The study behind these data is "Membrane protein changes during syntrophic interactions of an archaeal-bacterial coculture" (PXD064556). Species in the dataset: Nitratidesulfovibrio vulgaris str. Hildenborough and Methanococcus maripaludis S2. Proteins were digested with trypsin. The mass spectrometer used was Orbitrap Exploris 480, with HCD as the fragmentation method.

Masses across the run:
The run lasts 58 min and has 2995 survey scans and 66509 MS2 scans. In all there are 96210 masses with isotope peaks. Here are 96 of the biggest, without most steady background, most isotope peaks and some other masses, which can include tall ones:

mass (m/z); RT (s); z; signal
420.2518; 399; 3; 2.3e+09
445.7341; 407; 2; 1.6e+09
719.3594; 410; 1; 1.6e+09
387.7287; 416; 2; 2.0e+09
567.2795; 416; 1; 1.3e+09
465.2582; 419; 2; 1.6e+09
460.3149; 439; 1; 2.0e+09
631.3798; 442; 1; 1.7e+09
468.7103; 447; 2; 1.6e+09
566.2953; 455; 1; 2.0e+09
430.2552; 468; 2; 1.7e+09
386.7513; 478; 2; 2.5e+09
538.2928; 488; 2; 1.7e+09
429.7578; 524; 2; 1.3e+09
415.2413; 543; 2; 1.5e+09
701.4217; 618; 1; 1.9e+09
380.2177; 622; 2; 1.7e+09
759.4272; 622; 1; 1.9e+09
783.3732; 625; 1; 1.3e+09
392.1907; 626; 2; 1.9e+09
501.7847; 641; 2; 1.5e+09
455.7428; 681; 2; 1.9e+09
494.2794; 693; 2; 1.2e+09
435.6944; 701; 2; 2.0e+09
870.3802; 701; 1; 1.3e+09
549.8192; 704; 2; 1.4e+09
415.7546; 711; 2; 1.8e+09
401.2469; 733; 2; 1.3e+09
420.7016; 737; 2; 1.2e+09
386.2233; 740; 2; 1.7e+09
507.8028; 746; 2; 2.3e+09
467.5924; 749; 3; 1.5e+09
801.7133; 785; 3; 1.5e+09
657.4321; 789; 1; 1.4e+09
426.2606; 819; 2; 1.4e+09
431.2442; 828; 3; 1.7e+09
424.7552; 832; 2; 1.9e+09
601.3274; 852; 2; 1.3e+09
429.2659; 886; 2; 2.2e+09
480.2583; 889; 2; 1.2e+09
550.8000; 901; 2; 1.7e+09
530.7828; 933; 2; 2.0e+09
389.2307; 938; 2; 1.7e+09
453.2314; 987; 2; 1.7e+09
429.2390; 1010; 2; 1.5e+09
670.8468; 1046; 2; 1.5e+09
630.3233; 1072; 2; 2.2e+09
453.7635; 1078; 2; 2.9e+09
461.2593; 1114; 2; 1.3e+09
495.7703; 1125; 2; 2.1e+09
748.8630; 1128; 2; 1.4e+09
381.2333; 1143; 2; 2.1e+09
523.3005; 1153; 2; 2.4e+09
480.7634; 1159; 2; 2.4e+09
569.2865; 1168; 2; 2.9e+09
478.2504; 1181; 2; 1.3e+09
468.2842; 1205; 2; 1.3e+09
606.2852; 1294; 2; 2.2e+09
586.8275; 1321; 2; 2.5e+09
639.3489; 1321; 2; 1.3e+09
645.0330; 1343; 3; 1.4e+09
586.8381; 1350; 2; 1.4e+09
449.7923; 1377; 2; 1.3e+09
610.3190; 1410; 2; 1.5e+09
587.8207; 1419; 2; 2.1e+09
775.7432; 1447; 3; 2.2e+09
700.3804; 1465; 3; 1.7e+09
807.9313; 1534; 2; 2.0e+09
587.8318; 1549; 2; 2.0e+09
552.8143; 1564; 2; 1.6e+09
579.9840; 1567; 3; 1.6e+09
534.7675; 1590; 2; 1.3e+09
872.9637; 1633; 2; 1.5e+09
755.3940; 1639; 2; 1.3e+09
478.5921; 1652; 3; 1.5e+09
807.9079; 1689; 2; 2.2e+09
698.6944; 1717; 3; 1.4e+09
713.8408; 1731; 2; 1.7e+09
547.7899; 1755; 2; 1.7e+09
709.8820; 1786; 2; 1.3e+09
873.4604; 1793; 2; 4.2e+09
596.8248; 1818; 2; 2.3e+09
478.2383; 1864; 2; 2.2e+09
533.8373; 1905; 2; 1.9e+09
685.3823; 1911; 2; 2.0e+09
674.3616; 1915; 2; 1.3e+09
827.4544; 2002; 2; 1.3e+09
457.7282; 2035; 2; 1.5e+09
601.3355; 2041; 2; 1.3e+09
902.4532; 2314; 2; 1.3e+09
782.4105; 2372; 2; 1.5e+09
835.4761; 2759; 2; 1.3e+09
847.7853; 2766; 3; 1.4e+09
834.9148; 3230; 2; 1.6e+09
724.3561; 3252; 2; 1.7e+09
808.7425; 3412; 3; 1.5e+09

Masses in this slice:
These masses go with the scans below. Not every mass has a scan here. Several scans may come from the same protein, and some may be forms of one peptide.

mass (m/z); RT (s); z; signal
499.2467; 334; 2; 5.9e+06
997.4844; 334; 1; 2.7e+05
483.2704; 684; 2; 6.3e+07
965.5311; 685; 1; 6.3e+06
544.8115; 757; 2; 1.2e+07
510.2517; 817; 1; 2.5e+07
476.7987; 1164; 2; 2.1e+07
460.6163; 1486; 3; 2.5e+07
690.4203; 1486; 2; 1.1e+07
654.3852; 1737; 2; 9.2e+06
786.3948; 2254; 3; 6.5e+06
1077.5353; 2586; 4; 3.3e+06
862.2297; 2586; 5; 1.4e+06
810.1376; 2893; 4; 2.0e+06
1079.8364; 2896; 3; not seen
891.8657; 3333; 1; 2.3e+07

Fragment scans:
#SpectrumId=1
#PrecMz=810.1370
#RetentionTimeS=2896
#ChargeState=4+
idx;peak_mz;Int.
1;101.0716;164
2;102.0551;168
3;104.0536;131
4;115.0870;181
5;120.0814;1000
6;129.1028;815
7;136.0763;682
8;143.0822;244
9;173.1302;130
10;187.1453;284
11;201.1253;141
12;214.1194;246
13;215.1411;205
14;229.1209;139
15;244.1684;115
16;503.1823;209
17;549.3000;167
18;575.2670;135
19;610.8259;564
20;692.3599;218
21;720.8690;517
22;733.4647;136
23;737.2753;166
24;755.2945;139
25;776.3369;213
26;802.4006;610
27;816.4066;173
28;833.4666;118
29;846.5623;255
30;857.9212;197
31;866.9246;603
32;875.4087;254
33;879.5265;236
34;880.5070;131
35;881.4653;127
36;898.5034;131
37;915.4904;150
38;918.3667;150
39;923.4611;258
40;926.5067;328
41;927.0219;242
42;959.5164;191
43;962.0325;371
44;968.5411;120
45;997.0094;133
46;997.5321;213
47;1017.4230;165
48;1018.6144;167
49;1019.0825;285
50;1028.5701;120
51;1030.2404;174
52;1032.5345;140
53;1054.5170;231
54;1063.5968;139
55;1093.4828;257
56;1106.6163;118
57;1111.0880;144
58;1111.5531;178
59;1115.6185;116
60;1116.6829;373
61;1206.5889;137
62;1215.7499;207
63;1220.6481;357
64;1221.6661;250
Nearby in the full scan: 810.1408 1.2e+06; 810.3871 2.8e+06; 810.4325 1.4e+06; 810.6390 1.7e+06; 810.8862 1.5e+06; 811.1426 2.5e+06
Ranking:
1. EFEDYAYVLDFLEYGYPEDTRPLHQK: 0.90
Protein: Conserved hypothetical archaeal protein (MMP0091, Q6M127, Methanococcus maripaludis)
Labelled peaks: 120.0814 (imm(F)), 129.1028 (y(1)-H2O), 136.0763 (imm(Y)), 802.4006 (y(13)(2+)), 866.9246 (y(14)(2+)), 610.8259 (y(10)(2+)), 720.8690 (y(12)(2+)), 1220.6481 (y(10)), 923.4611 (y(15)(2+)), 879.5265 (y(7)), 1054.5170 (y(17)(2+)), 692.3599 (y(11)(2+)), 503.1823 (b(4)-H2O), 857.9212 (y(14)-H2O(2+)), 102.0551 (a(1)), 737.2753 (b(6)-H2O), 1017.4230 (b(8)), 101.0716 (imm(Q)), 918.3667 (b(7)), 229.1209 (LD internal), 755.2945 (b(6)), 997.0094 (y(16)(2+))
Probably mixed in: ISKETGAEVISVVGNVITIFKPK/3 at m/z 810.48, with 201.1253 (b(2)), 244.1684 (y(2)), 733.4647 (y(6)), 915.4904 (b(9)), 1028.5701 (b(10)), 1116.6829 (y(10)), 1215.7499 (y(11))

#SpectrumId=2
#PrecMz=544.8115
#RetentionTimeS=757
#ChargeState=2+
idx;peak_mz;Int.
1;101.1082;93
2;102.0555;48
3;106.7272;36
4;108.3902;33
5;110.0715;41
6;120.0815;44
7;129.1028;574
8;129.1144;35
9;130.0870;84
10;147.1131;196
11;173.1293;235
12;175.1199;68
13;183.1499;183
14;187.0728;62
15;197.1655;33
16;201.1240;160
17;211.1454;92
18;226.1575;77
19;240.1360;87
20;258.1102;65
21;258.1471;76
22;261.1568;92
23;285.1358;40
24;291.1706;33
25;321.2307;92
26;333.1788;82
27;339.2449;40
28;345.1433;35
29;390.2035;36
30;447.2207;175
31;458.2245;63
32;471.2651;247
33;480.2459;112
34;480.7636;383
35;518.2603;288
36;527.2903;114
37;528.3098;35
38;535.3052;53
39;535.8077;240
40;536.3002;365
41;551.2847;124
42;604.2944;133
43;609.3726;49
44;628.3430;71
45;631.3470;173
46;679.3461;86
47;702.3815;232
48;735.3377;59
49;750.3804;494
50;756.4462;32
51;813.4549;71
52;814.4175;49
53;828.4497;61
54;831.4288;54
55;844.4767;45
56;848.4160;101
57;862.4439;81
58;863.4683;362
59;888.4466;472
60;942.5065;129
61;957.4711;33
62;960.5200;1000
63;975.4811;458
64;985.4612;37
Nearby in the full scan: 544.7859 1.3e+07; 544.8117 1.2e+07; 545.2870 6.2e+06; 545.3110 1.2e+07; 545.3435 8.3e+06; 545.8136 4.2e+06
Ranking:
1. KPIAQAFGEK: 0.99
Protein: Conserved hypothetical archaeal protein (MMP0091, Q6M127, Methanococcus maripaludis)
Labelled peaks: 960.5200 (y(9)), 129.1028 (y(1)-H2O), 750.3804 (y(7)), 480.7636 (y(9)(2+)), 536.3002 (prec-NH3(2+)), 863.4683 (y(8)), 535.8077 (prec-H2O(2+)), 147.1131 (y(1)), 183.1499 (PI-CO internal), 942.5065 (b(9)), 551.2847 (y(5)), 480.2459 (y(4)), 101.1082 (a(1)), 261.1568 (b(5)-NH3(2+)), 321.2307 (b(3)-H2O), 211.1454 (PI internal), 679.3461 (y(6)), 130.0870 (y(1)-NH3), 333.1788 (y(3)), 226.1575 (b(2)), 258.1471 (y(2)-H2O), 813.4549 (b(8)), 187.0728 (GE internal), 609.3726 (b(6)), 102.0555 (imm(E)), 120.0815 (imm(F)), 339.2449 (b(3)), 756.4462 (b(7))

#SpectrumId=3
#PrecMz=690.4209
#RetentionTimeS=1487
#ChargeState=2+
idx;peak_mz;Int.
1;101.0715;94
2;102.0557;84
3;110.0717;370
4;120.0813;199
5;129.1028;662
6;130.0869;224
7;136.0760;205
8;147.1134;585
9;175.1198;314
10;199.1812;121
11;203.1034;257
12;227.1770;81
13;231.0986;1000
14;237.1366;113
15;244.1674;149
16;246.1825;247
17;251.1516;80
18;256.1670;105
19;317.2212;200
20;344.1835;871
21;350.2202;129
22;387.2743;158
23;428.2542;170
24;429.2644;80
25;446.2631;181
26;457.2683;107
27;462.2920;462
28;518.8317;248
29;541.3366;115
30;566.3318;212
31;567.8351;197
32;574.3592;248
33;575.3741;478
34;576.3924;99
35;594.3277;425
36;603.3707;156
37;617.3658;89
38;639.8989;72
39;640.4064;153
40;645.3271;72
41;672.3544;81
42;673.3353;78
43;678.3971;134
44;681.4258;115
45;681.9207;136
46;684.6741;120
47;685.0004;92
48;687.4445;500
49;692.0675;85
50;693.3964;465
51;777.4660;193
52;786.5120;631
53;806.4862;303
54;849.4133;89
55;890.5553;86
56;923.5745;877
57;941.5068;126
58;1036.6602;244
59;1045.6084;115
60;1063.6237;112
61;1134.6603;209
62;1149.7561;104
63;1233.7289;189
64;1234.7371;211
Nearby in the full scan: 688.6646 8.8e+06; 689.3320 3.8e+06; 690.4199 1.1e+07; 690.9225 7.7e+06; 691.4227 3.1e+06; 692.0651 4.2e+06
Ranking:
1. TELLHVIKEAVK: 0.99
Protein: Conserved hypothetical archaeal protein (MMP0091, Q6M127, Methanococcus maripaludis)
Labelled peaks: 231.0986 (b(2)), 923.5745 (y(8)), 344.1835 (b(3)), 129.1028 (y(1)-H2O), 786.5120 (y(7)), 147.1134 (y(1)), 687.4445 (y(6)), 575.3741 (y(10)(2+)), 693.3964 (b(6)), 462.2920 (y(8)(2+)), 594.3277 (b(5)), 110.0717 (imm(H)), 806.4862 (b(7)), 203.1034 (a(2)), 518.8317 (y(9)(2+)), 574.3592 (y(5)), 246.1825 (y(2)), 1036.6602 (y(9)), 130.0869 (y(1)-NH3), 566.3318 (a(5)), 1234.7371 (b(11) 13C), 1134.6603 (b(10)), 317.2212 (y(3)), 567.8351 (b(10)(2+)), 1233.7289 (b(11)), 446.2631 (y(4)), 428.2542 (y(4)-H2O), 350.2202 (LHV internal), 199.1812 (LL-CO internal), 1045.6084 (b(9)-H2O), 237.1366 (HV internal), 1063.6237 (b(9)), 457.2683 (b(4)), 617.3658 (b(11)(2+)), 102.0557 (imm(E)), 227.1770 (LL internal), 251.1516 (LH internal), 639.8989 (y(11)(2+))

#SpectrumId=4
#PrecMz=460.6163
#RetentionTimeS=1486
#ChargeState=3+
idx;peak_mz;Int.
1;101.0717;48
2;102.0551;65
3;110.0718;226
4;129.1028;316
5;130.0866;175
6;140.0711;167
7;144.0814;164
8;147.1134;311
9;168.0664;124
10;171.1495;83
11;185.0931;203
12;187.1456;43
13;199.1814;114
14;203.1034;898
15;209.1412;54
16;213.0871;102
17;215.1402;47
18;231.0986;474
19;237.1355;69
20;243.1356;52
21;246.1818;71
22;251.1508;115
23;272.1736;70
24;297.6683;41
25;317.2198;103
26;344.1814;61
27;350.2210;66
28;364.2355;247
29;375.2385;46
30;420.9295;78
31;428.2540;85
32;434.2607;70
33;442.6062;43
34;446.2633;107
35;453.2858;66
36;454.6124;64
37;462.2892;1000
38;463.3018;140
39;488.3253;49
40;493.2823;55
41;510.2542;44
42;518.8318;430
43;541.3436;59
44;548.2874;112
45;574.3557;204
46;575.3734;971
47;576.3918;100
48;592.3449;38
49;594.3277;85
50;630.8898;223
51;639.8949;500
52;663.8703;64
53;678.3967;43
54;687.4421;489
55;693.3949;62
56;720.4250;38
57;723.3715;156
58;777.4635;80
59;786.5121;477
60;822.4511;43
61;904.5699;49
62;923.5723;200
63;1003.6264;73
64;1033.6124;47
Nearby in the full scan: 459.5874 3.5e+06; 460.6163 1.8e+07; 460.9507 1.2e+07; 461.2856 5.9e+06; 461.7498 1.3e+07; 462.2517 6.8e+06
Same neutral mass as scan 3, at another charge and at about the same time. Shared peaks include scan 3's y(5), y(6), y(7), y(8), y(8)(2+), y(9)(2+), y(10)(2+) and y(11)(2+).
Ranking:
1. TELLHVIKEAVK: 0.99
Protein: Conserved hypothetical archaeal protein (MMP0091, Q6M127, Methanococcus maripaludis)
Labelled peaks: 462.2892 (y(8)(2+)), 575.3734 (y(10)(2+)), 203.1034 (a(2)), 639.8949 (y(11)(2+)), 687.4421 (y(6)), 786.5121 (y(7)), 231.0986 (b(2)), 518.8318 (y(9)(2+)), 129.1028 (y(1)-H2O), 147.1134 (y(1)), 364.2355 (LLH internal), 110.0718 (imm(H)), 630.8898 (y(11)-H2O(2+)), 574.3557 (y(5)), 923.5723 (y(8)), 130.0866 (y(1)-NH3), 463.3018 (LLHV internal), 251.1508 (LH internal), 446.2633 (y(4)), 317.2198 (y(3)), 213.0871 (b(2)-H2O), 594.3277 (b(5)), 428.2540 (y(4)-H2O), 246.1818 (y(2)), 237.1355 (HV internal), 350.2210 (LHV internal), 453.2858 (y(8)-H2O(2+)), 102.0551 (imm(E)), 454.6124 (prec-H2O(3+)), 693.3949 (b(6)), 344.1814 (b(3)), 493.2823 (ELLH internal), 209.1412 (HV-CO internal), 243.1356 (EL internal), 215.1402 (EL-CO internal), 297.6683 (b(5)(2+))

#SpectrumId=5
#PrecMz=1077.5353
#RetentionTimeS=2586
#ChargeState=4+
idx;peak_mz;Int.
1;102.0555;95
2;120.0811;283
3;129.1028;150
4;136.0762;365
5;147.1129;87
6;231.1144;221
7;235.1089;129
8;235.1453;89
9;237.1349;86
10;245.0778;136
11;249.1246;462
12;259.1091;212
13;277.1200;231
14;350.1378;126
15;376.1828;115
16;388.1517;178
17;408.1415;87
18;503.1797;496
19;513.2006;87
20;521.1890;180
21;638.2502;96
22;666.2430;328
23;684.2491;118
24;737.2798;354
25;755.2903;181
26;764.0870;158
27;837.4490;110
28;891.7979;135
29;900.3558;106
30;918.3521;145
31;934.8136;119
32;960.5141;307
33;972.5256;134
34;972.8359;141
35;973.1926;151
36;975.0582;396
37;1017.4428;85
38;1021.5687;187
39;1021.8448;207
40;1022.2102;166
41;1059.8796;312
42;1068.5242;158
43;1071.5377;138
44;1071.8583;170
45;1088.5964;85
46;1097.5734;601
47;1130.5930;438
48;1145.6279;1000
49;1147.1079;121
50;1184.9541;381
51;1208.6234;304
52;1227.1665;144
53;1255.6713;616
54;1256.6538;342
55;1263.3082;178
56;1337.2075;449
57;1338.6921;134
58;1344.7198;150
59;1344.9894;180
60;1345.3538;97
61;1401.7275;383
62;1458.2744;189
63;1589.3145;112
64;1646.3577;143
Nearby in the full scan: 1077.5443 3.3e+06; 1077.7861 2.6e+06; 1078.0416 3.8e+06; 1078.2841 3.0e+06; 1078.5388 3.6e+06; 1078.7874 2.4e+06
Relative to scan 1, the neutral mass is about 1069.59 Da heavier. Recurring here: scan 1's b(6), b(7) and b(8). Shifted by that mass, divided by the ion's charge: that scan's y(10)(2+) to 1145.6279 (y(20)(2+) here), y(11)(2+) to 1227.1665 (y(21)(2+) here), y(12)(2+) to 1255.6713 (y(22)(2+) here), y(13)(2+) to 1337.2075 (y(23)(2+) here), y(14)(2+) to 1401.7275 (y(24)(2+) here).
Ranking:
1. EFEDYAYVLDFLEYGYPEDTRPLHQKKPIAQAFGEK: 0.90
Protein: Conserved hypothetical archaeal protein (MMP0091, Q6M127, Methanococcus maripaludis)
Labelled peaks: 1145.6279 (y(20)(2+)), 1255.6713 (y(22)(2+)), 1097.5734 (y(28)(3+)), 503.1797 (b(4)-H2O), 249.1246 (a(2)), 1337.2075 (y(23)(2+)), 1130.5930 (y(29)(3+)), 975.0582 (y(17)(2+)), 1401.7275 (y(24)(2+)), 1184.9541 (y(30)(3+)), 136.0762 (imm(Y)), 737.2798 (b(6)-H2O), 666.2430 (b(5)-H2O), 1059.8796 (y(27)(3+)), 960.5141 (y(9)), 1208.6234 (y(31)(3+)), 120.0811 (imm(F)), 277.1200 (b(2)), 259.1091 (b(2)-H2O), 1458.2744 (y(25)(2+)), 755.2903 (b(6)), 521.1890 (b(4)), 388.1517 (b(3)-H2O), 764.0870 (y(20)(3+)), 129.1028 (y(1)-H2O), 918.3521 (b(7)), 1227.1665 (y(21)(2+)), 245.0778 (ED internal), 891.7979 (y(23)(3+)), 972.5256 (y(25)(3+)), 235.1089 (YA internal), 350.1378 (DYA internal), 934.8136 (y(24)(3+)), 684.2491 (b(5)), 1589.3145 (y(27)(2+)), 837.4490 (y(22)(3+)), 900.3558 (b(7)-H2O), 102.0555 (a(1)), 513.2006 (DYAY internal), 408.1415 (EDY internal), 147.1129 (y(1)), 1017.4428 (b(8)), 1088.5964 (y(10))

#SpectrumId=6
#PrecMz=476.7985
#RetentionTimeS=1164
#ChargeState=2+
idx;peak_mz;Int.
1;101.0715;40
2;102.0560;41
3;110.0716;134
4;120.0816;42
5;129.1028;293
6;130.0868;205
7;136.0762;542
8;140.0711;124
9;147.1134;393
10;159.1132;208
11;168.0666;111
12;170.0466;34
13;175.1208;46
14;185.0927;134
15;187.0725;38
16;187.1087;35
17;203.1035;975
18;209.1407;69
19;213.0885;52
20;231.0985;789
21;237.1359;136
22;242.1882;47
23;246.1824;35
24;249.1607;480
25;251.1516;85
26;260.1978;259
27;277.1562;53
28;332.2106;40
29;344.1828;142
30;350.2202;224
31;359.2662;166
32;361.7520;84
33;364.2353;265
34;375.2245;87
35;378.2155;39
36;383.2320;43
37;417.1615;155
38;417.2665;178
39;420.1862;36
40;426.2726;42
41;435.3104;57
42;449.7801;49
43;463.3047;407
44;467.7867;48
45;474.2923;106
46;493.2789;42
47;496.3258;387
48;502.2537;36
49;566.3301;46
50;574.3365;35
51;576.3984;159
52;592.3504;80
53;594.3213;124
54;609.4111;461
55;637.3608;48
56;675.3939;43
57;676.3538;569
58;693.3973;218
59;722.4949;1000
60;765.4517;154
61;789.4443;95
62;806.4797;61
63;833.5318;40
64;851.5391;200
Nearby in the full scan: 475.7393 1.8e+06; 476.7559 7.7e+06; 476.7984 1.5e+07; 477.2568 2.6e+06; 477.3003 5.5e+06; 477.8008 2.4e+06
Compared with scan 4, the neutral mass is about 427.24 Da lighter. Recurring here: scan 4's b(2), b(3), b(5), b(6) and y(1). Shifted by that mass, divided by the ion's charge: scan 4's y(6) to 260.1978 (y(2) here), y(7) to 359.2662 (y(3) here), y(8) to 496.3258 (y(4) here), y(10)(2+) to 361.7520 (y(6)(2+) here), y(11)(2+) to 426.2726 (y(7)(2+) here).
Ranking:
1. TELLHVIK: 0.90
2. TEILHVIK: 0.05
These differ only by I and L, which have the same mass.
Protein: Conserved hypothetical archaeal protein (MMP0091, Q6M127, Methanococcus maripaludis)
Labelled peaks, assuming the first: 722.4949 (y(6)), 203.1035 (a(2)), 231.0985 (b(2)), 609.4111 (y(5)), 463.3047 (LLHV internal), 147.1134 (y(1)), 496.3258 (y(4)), 129.1028 (y(1)-H2O), 364.2353 (LLH internal), 260.1978 (y(2)), 350.2202 (LHV internal), 693.3973 (b(6)), 130.0868 (y(1)-NH3), 851.5391 (y(7)), 417.2665 (y(7)-H2O(2+)), 359.2662 (y(3)), 344.1828 (b(3)), 237.1359 (HV internal), 110.0716 (imm(H)), 594.3213 (b(5)), 251.1516 (LH internal), 361.7520 (y(6)(2+)), 209.1407 (HV-CO internal), 806.4797 (b(7)), 213.0885 (b(2)-H2O), 467.7867 (prec-H2O(2+)), 242.1882 (y(2)-H2O), 566.3301 (a(5)), 426.2726 (y(7)(2+)), 493.2789 (ELLH internal), 102.0560 (imm(E)), 833.5318 (y(7)-H2O)

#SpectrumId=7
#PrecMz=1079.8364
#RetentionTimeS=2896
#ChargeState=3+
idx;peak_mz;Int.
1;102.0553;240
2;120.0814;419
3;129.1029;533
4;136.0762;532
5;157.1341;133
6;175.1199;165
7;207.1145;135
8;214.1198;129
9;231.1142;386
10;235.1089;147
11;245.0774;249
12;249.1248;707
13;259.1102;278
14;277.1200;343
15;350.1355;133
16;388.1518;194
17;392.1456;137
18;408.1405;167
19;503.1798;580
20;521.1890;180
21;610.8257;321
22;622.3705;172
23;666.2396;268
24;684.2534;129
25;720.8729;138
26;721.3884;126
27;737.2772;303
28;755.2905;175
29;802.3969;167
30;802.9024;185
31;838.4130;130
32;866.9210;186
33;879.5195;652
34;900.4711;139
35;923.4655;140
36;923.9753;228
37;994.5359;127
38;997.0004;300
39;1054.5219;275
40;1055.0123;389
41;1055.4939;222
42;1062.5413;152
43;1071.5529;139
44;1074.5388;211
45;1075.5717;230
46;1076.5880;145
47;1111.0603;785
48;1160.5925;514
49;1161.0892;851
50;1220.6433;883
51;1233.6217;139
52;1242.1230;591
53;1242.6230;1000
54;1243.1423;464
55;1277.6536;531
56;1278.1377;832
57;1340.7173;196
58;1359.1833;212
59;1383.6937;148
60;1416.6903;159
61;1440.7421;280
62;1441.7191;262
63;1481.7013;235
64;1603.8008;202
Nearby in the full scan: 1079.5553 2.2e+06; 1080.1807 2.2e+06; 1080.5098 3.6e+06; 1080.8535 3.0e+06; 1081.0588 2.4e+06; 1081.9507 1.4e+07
The same neutral mass as scan 1, in a different charge state and at about the same time. Recurring here: that scan's y(10), y(10)(2+), y(12)(2+), y(13)(2+), y(14)(2+), y(15)(2+), y(16)(2+) and y(17)(2+).
Ranking:
1. EFEDYAYVLDFLEYGYPEDTRPLHQK: 0.90
Protein: Conserved hypothetical archaeal protein (MMP0091, Q6M127, Methanococcus maripaludis)
Labelled peaks: 1242.6230 (y(20)(2+) 13C), 1220.6433 (y(10)), 1161.0892 (y(19)(2+) 13C), 1111.0603 (y(18)(2+)), 249.1248 (a(2)), 879.5195 (y(7)), 1242.1230 (y(20)(2+)), 503.1798 (b(4)-H2O), 129.1029 (y(1)-H2O), 136.0762 (imm(Y)), 1277.6536 (y(21)(2+)), 1160.5925 (y(19)(2+)), 120.0814 (imm(F)), 277.1200 (b(2)), 610.8257 (y(10)(2+)), 737.2772 (b(6)-H2O), 997.0004 (y(16)(2+)), 1440.7421 (y(12)), 259.1102 (b(2)-H2O), 1054.5219 (y(17)(2+)), 666.2396 (b(5)-H2O), 245.0774 (ED internal), 102.0553 (a(1)), 923.9753 (y(15)(2+) 13C), 1359.1833 (y(22)(2+)), 1603.8008 (y(13)), 388.1518 (b(3)-H2O), 866.9210 (y(14)(2+)), 802.9024 (y(13)(2+) 13C), 521.1890 (b(4)), 755.2905 (b(6)), 622.3705 (y(5)), 408.1405 (EDY internal), 802.3969 (y(13)(2+)), 1416.6903 (y(23)(2+)), 1383.6937 (y(11)), 235.1089 (YA internal), 923.4655 (y(15)(2+)), 1233.6217 (y(20)-NH3(2+)), 720.8729 (y(12)(2+)), 392.1456 (FED internal), 207.1145 (YA-CO internal), 350.1355 (DYA internal), 684.2534 (b(5)), 994.5359 (y(8))

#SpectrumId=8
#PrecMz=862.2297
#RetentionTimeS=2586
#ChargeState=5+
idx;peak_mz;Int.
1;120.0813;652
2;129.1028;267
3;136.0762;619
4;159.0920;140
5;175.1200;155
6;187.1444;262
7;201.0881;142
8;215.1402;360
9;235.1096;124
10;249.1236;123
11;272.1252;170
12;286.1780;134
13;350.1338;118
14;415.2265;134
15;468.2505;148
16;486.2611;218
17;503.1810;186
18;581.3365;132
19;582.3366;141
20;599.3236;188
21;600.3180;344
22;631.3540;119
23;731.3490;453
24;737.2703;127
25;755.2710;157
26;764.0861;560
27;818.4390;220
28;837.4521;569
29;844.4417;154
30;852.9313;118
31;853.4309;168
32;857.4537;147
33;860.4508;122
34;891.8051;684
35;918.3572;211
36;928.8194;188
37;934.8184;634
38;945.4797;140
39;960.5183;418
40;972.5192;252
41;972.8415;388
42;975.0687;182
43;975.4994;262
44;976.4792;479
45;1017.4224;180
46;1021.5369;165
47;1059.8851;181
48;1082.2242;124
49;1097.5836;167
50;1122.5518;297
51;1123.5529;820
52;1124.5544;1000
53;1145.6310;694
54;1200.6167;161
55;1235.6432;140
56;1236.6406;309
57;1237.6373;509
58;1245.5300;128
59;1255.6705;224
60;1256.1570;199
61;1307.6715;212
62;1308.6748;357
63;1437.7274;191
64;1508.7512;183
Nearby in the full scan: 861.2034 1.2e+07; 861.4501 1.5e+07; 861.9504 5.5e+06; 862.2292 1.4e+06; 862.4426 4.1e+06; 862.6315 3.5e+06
Same neutral mass as scan 5, in a different charge state and at about the same time. The peaks in common include that scan's y(20)(3+), y(22)(2+), y(22)(3+), y(23)(3+), y(24)(3+), y(25)(3+), y(27)(3+) and y(28)(3+).
Ranking:
1. EFEDYAYVLDFLEYGYPEDTRPLHQKKPIAQAFGEK: 0.90
Protein: Conserved hypothetical archaeal protein (MMP0091, Q6M127, Methanococcus maripaludis)
Labelled peaks: 1145.6310 (y(20)(2+)), 891.8051 (y(23)(3+)), 120.0813 (imm(F)), 934.8184 (y(24)(3+)), 136.0762 (imm(Y)), 837.4521 (y(22)(3+)), 764.0861 (y(20)(3+)), 960.5183 (y(9)), 129.1028 (y(1)-H2O), 972.5192 (y(25)(3+)), 1255.6705 (y(22)(2+)), 818.4390 (y(21)(3+)), 918.3572 (b(7)), 503.1810 (b(4)-H2O), 975.0687 (y(17)(2+)), 1059.8851 (y(27)(3+)), 1017.4224 (b(8)), 1097.5836 (y(28)(3+)), 1021.5369 (y(26)(3+)), 1245.5300 (b(10)), 737.2703 (b(6)-H2O), 235.1096 (YA internal), 249.1236 (a(2))

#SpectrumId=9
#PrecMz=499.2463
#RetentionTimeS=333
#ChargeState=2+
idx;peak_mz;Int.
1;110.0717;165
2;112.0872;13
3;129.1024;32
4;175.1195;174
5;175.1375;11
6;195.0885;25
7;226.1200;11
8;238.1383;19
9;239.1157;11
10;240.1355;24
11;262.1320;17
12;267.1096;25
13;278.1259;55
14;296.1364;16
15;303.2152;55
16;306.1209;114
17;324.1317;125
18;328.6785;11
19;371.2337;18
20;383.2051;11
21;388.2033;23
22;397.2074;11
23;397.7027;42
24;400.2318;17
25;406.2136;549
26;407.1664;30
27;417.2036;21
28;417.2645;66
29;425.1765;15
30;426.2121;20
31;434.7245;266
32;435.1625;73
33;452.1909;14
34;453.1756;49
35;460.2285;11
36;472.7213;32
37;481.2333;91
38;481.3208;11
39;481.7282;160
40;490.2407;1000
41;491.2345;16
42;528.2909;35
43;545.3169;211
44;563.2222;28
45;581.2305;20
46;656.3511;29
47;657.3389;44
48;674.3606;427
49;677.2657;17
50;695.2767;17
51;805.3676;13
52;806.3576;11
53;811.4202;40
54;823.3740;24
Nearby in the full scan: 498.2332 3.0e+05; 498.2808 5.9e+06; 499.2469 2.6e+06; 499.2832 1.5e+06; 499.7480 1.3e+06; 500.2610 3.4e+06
Ranking:
1. EGHEQNKR: 0.99
Protein: Conserved hypothetical archaeal protein (MMP0091, Q6M127, Methanococcus maripaludis)
Labelled peaks: 490.2407 (prec-H2O(2+)), 406.2136 (y(6)(2+)), 674.3606 (y(5)), 434.7245 (y(7)(2+)), 545.3169 (y(4)), 175.1195 (y(1)), 110.0717 (imm(H)), 324.1317 (b(3)), 306.1209 (b(3)-H2O), 435.1625 (b(4)-H2O), 303.2152 (y(2)), 453.1756 (b(4)), 657.3389 (y(5)-NH3), 397.7027 (y(6)-NH3(2+)), 811.4202 (y(6)), 528.2909 (y(4)-NH3), 656.3511 (y(5)-H2O), 563.2222 (b(5)-H2O), 267.1096 (HE internal), 195.0885 (GH internal), 823.3740 (b(7)), 581.2305 (b(5)), 426.2121 (y(7)-NH3(2+)), 695.2767 (b(6)), 677.2657 (b(6)-H2O), 400.2318 (y(3)-NH3), 296.1364 (a(3)), 425.1765 (a(4)), 452.1909 (GHEQ internal), 112.0872 (imm(R-NH3)), 805.3676 (b(7)-H2O), 328.6785 (y(5)-H2O(2+)), 397.2074 (y(6)-H2O(2+)), 239.1157 (HE-CO internal)

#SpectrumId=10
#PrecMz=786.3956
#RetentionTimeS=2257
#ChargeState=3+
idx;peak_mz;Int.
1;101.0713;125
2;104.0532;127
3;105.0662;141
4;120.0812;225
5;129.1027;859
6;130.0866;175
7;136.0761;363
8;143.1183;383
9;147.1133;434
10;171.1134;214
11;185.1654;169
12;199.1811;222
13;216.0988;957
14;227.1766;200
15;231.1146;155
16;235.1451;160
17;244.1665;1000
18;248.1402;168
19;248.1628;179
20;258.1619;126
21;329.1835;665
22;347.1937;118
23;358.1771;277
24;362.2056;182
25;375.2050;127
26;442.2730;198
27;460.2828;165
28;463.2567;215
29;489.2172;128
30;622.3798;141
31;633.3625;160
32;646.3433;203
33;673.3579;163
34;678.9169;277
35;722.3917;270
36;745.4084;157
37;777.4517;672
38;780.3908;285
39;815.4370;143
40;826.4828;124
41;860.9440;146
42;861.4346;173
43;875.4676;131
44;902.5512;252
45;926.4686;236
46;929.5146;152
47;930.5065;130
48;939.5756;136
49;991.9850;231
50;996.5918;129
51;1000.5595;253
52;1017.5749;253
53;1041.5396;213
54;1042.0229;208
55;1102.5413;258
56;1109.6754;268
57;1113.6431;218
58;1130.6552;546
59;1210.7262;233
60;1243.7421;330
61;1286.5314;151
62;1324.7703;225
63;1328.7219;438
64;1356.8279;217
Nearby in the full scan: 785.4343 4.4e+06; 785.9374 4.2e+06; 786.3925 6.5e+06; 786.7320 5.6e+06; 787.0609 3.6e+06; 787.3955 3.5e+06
Ranking:
1. QFVMMELTFKDNQVADLAEK: 0.90
Protein: Conserved hypothetical archaeal protein (MMP0091, Q6M127, Methanococcus maripaludis)
Labelled peaks: 129.1027 (y(1)-H2O), 329.1835 (y(3)-H2O), 147.1133 (y(1)), 780.3908 (prec-H2O(3+)), 358.1771 (b(3)-NH3), 1102.5413 (y(10)), 926.4686 (y(16)(2+)), 991.9850 (y(17)(2+)), 120.0812 (imm(F)), 646.3433 (y(6)), 362.2056 (LTF internal), 130.0866 (y(1)-NH3), 248.1402 (a(2)), 460.2828 (y(4)), 745.4084 (y(7)), 860.9440 (y(15)(2+)), 489.2172 (b(4)-NH3), 104.0532 (imm(M)), 375.2050 (b(3)), 101.0713 (a(1)), 347.1937 (y(3))

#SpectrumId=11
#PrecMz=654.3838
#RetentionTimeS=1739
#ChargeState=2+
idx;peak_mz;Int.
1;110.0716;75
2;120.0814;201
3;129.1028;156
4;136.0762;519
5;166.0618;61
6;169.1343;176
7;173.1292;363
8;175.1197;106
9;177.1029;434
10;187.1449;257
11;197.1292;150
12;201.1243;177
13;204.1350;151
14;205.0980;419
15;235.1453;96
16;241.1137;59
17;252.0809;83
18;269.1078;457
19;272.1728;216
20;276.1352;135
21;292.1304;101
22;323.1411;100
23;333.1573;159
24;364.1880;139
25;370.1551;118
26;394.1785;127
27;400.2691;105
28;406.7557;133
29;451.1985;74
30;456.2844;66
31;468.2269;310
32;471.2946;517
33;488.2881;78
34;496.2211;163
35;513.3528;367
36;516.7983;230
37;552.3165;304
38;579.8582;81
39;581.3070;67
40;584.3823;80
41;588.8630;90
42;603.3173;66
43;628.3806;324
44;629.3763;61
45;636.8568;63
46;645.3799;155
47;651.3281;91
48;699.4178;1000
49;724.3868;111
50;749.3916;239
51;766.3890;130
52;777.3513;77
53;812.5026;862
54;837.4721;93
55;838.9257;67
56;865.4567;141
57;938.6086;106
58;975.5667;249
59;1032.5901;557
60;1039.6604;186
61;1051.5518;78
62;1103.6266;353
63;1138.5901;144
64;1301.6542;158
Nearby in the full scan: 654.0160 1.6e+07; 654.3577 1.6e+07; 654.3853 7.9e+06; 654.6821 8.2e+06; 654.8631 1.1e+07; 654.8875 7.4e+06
Ranking:
1. MHTLQLLPGIGK: 0.99
Protein: Conserved hypothetical archaeal protein (MMP0091, Q6M127, Methanococcus maripaludis)
Labelled peaks: 471.2946 (y(5)), 269.1078 (b(2)), 1039.6604 (y(10)), 129.1028 (y(1)-H2O), 645.3799 (prec-H2O(2+)), 204.1350 (y(2)), 370.1551 (b(3)), 724.3868 (b(6)), 938.6086 (y(9)), 837.4721 (b(7)), 588.8630 (y(11)(2+)), 579.8582 (y(11)-H2O(2+)), 584.3823 (y(6)), 110.0716 (imm(H)), 241.1137 (a(2))
Probably mixed in: GFAGYIADLKPR/2 at m/z 654.36, with 175.1197 (y(1)), 205.0980 (b(2)), 272.1728 (y(2)), 276.1352 (b(3)), 333.1573 (b(4)), 400.2691 (y(3)), 496.2211 (b(5)), 513.3528 (y(4)), 628.3806 (y(5)), 699.4178 (y(6)), 812.5026 (y(7)), 975.5667 (y(8)), 1032.5901 (y(9)), 1103.6266 (y(10))

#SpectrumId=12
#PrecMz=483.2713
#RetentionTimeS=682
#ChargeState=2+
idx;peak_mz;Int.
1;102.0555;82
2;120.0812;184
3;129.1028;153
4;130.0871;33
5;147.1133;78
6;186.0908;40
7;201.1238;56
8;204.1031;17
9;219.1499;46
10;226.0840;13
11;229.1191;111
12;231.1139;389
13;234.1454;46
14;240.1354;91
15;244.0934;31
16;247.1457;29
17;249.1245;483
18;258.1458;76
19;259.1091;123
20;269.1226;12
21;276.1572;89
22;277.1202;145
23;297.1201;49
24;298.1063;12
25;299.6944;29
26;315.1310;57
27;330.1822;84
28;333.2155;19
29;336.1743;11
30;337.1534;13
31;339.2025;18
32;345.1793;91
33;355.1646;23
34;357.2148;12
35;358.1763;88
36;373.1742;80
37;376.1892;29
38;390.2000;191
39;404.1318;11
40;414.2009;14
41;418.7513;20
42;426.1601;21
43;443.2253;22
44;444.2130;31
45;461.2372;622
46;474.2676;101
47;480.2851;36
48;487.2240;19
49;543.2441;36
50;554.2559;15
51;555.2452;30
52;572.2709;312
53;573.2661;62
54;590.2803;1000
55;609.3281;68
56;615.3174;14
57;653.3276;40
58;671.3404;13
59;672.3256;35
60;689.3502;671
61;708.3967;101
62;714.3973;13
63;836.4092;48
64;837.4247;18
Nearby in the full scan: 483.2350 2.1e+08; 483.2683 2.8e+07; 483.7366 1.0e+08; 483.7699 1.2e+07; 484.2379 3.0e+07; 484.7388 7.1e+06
Ranking:
1. EKVEFVSK: 0.99
Protein: Conserved hypothetical archaeal protein (MMP0091, Q6M127, Methanococcus maripaludis)
Labelled peaks: 120.0812 (imm(F)), 129.1028 (y(1)-H2O), 708.3967 (y(6)), 474.2676 (prec-H2O(2+)), 240.1354 (b(2)-H2O), 102.0555 (a(1)), 147.1133 (y(1)), 258.1458 (b(2)), 609.3281 (y(5)), 234.1454 (y(2)), 480.2851 (y(4)), 130.0871 (y(1)-NH3), 418.7513 (y(7)(2+)), 333.2155 (y(3)), 339.2025 (b(3)-H2O), 615.3174 (b(5)-H2O), 357.2148 (b(3))
Probably mixed in: EFVEANEK/2 at m/z 483.23, with 276.1572 (y(2)), 277.1202 (b(2)), 376.1892 (b(3)), 390.2000 (y(3)), 461.2372 (y(4)), 590.2803 (y(5)), 689.3502 (y(6))

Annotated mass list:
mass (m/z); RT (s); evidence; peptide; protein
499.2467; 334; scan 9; EGHEQNKR; Conserved hypothetical archaeal protein (Q6M127)
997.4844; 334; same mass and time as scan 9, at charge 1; EGHEQNKR; Conserved hypothetical archaeal protein (Q6M127)
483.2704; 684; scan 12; EKVEFVSK; Conserved hypothetical archaeal protein (Q6M127)
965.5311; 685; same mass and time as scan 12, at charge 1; EKVEFVSK; Conserved hypothetical archaeal protein (Q6M127)
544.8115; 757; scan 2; KPIAQAFGEK; Conserved hypothetical archaeal protein (Q6M127)
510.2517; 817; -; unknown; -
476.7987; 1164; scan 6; TELLHVIK; Conserved hypothetical archaeal protein (Q6M127)
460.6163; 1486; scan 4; TELLHVIKEAVK; Conserved hypothetical archaeal protein (Q6M127)
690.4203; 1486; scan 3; TELLHVIKEAVK; Conserved hypothetical archaeal protein (Q6M127)
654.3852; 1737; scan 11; MHTLQLLPGIGK; Conserved hypothetical archaeal protein (Q6M127)
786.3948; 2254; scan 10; QFVMMELTFKDNQVADLAEK; Conserved hypothetical archaeal protein (Q6M127)
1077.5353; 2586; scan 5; EFEDYAYVLDFLEYGYPEDTRPLHQKKPIAQAFGEK; Conserved hypothetical archaeal protein (Q6M127)
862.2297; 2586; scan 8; EFEDYAYVLDFLEYGYPEDTRPLHQKKPIAQAFGEK; Conserved hypothetical archaeal protein (Q6M127)
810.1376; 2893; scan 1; EFEDYAYVLDFLEYGYPEDTRPLHQK; Conserved hypothetical archaeal protein (Q6M127)
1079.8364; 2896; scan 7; EFEDYAYVLDFLEYGYPEDTRPLHQK; Conserved hypothetical archaeal protein (Q6M127)
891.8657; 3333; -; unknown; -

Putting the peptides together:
- Scans 1, 2, 3, 4, 5, 6, 7, 8, 9, 10, 11 and 12: 9 peptides of Conserved hypothetical archaeal protein (MMP0091, Q6M127, Methanococcus maripaludis). These scans cover residues 3-66, 75-82, 95-106 and 126-137 of its 194 residues.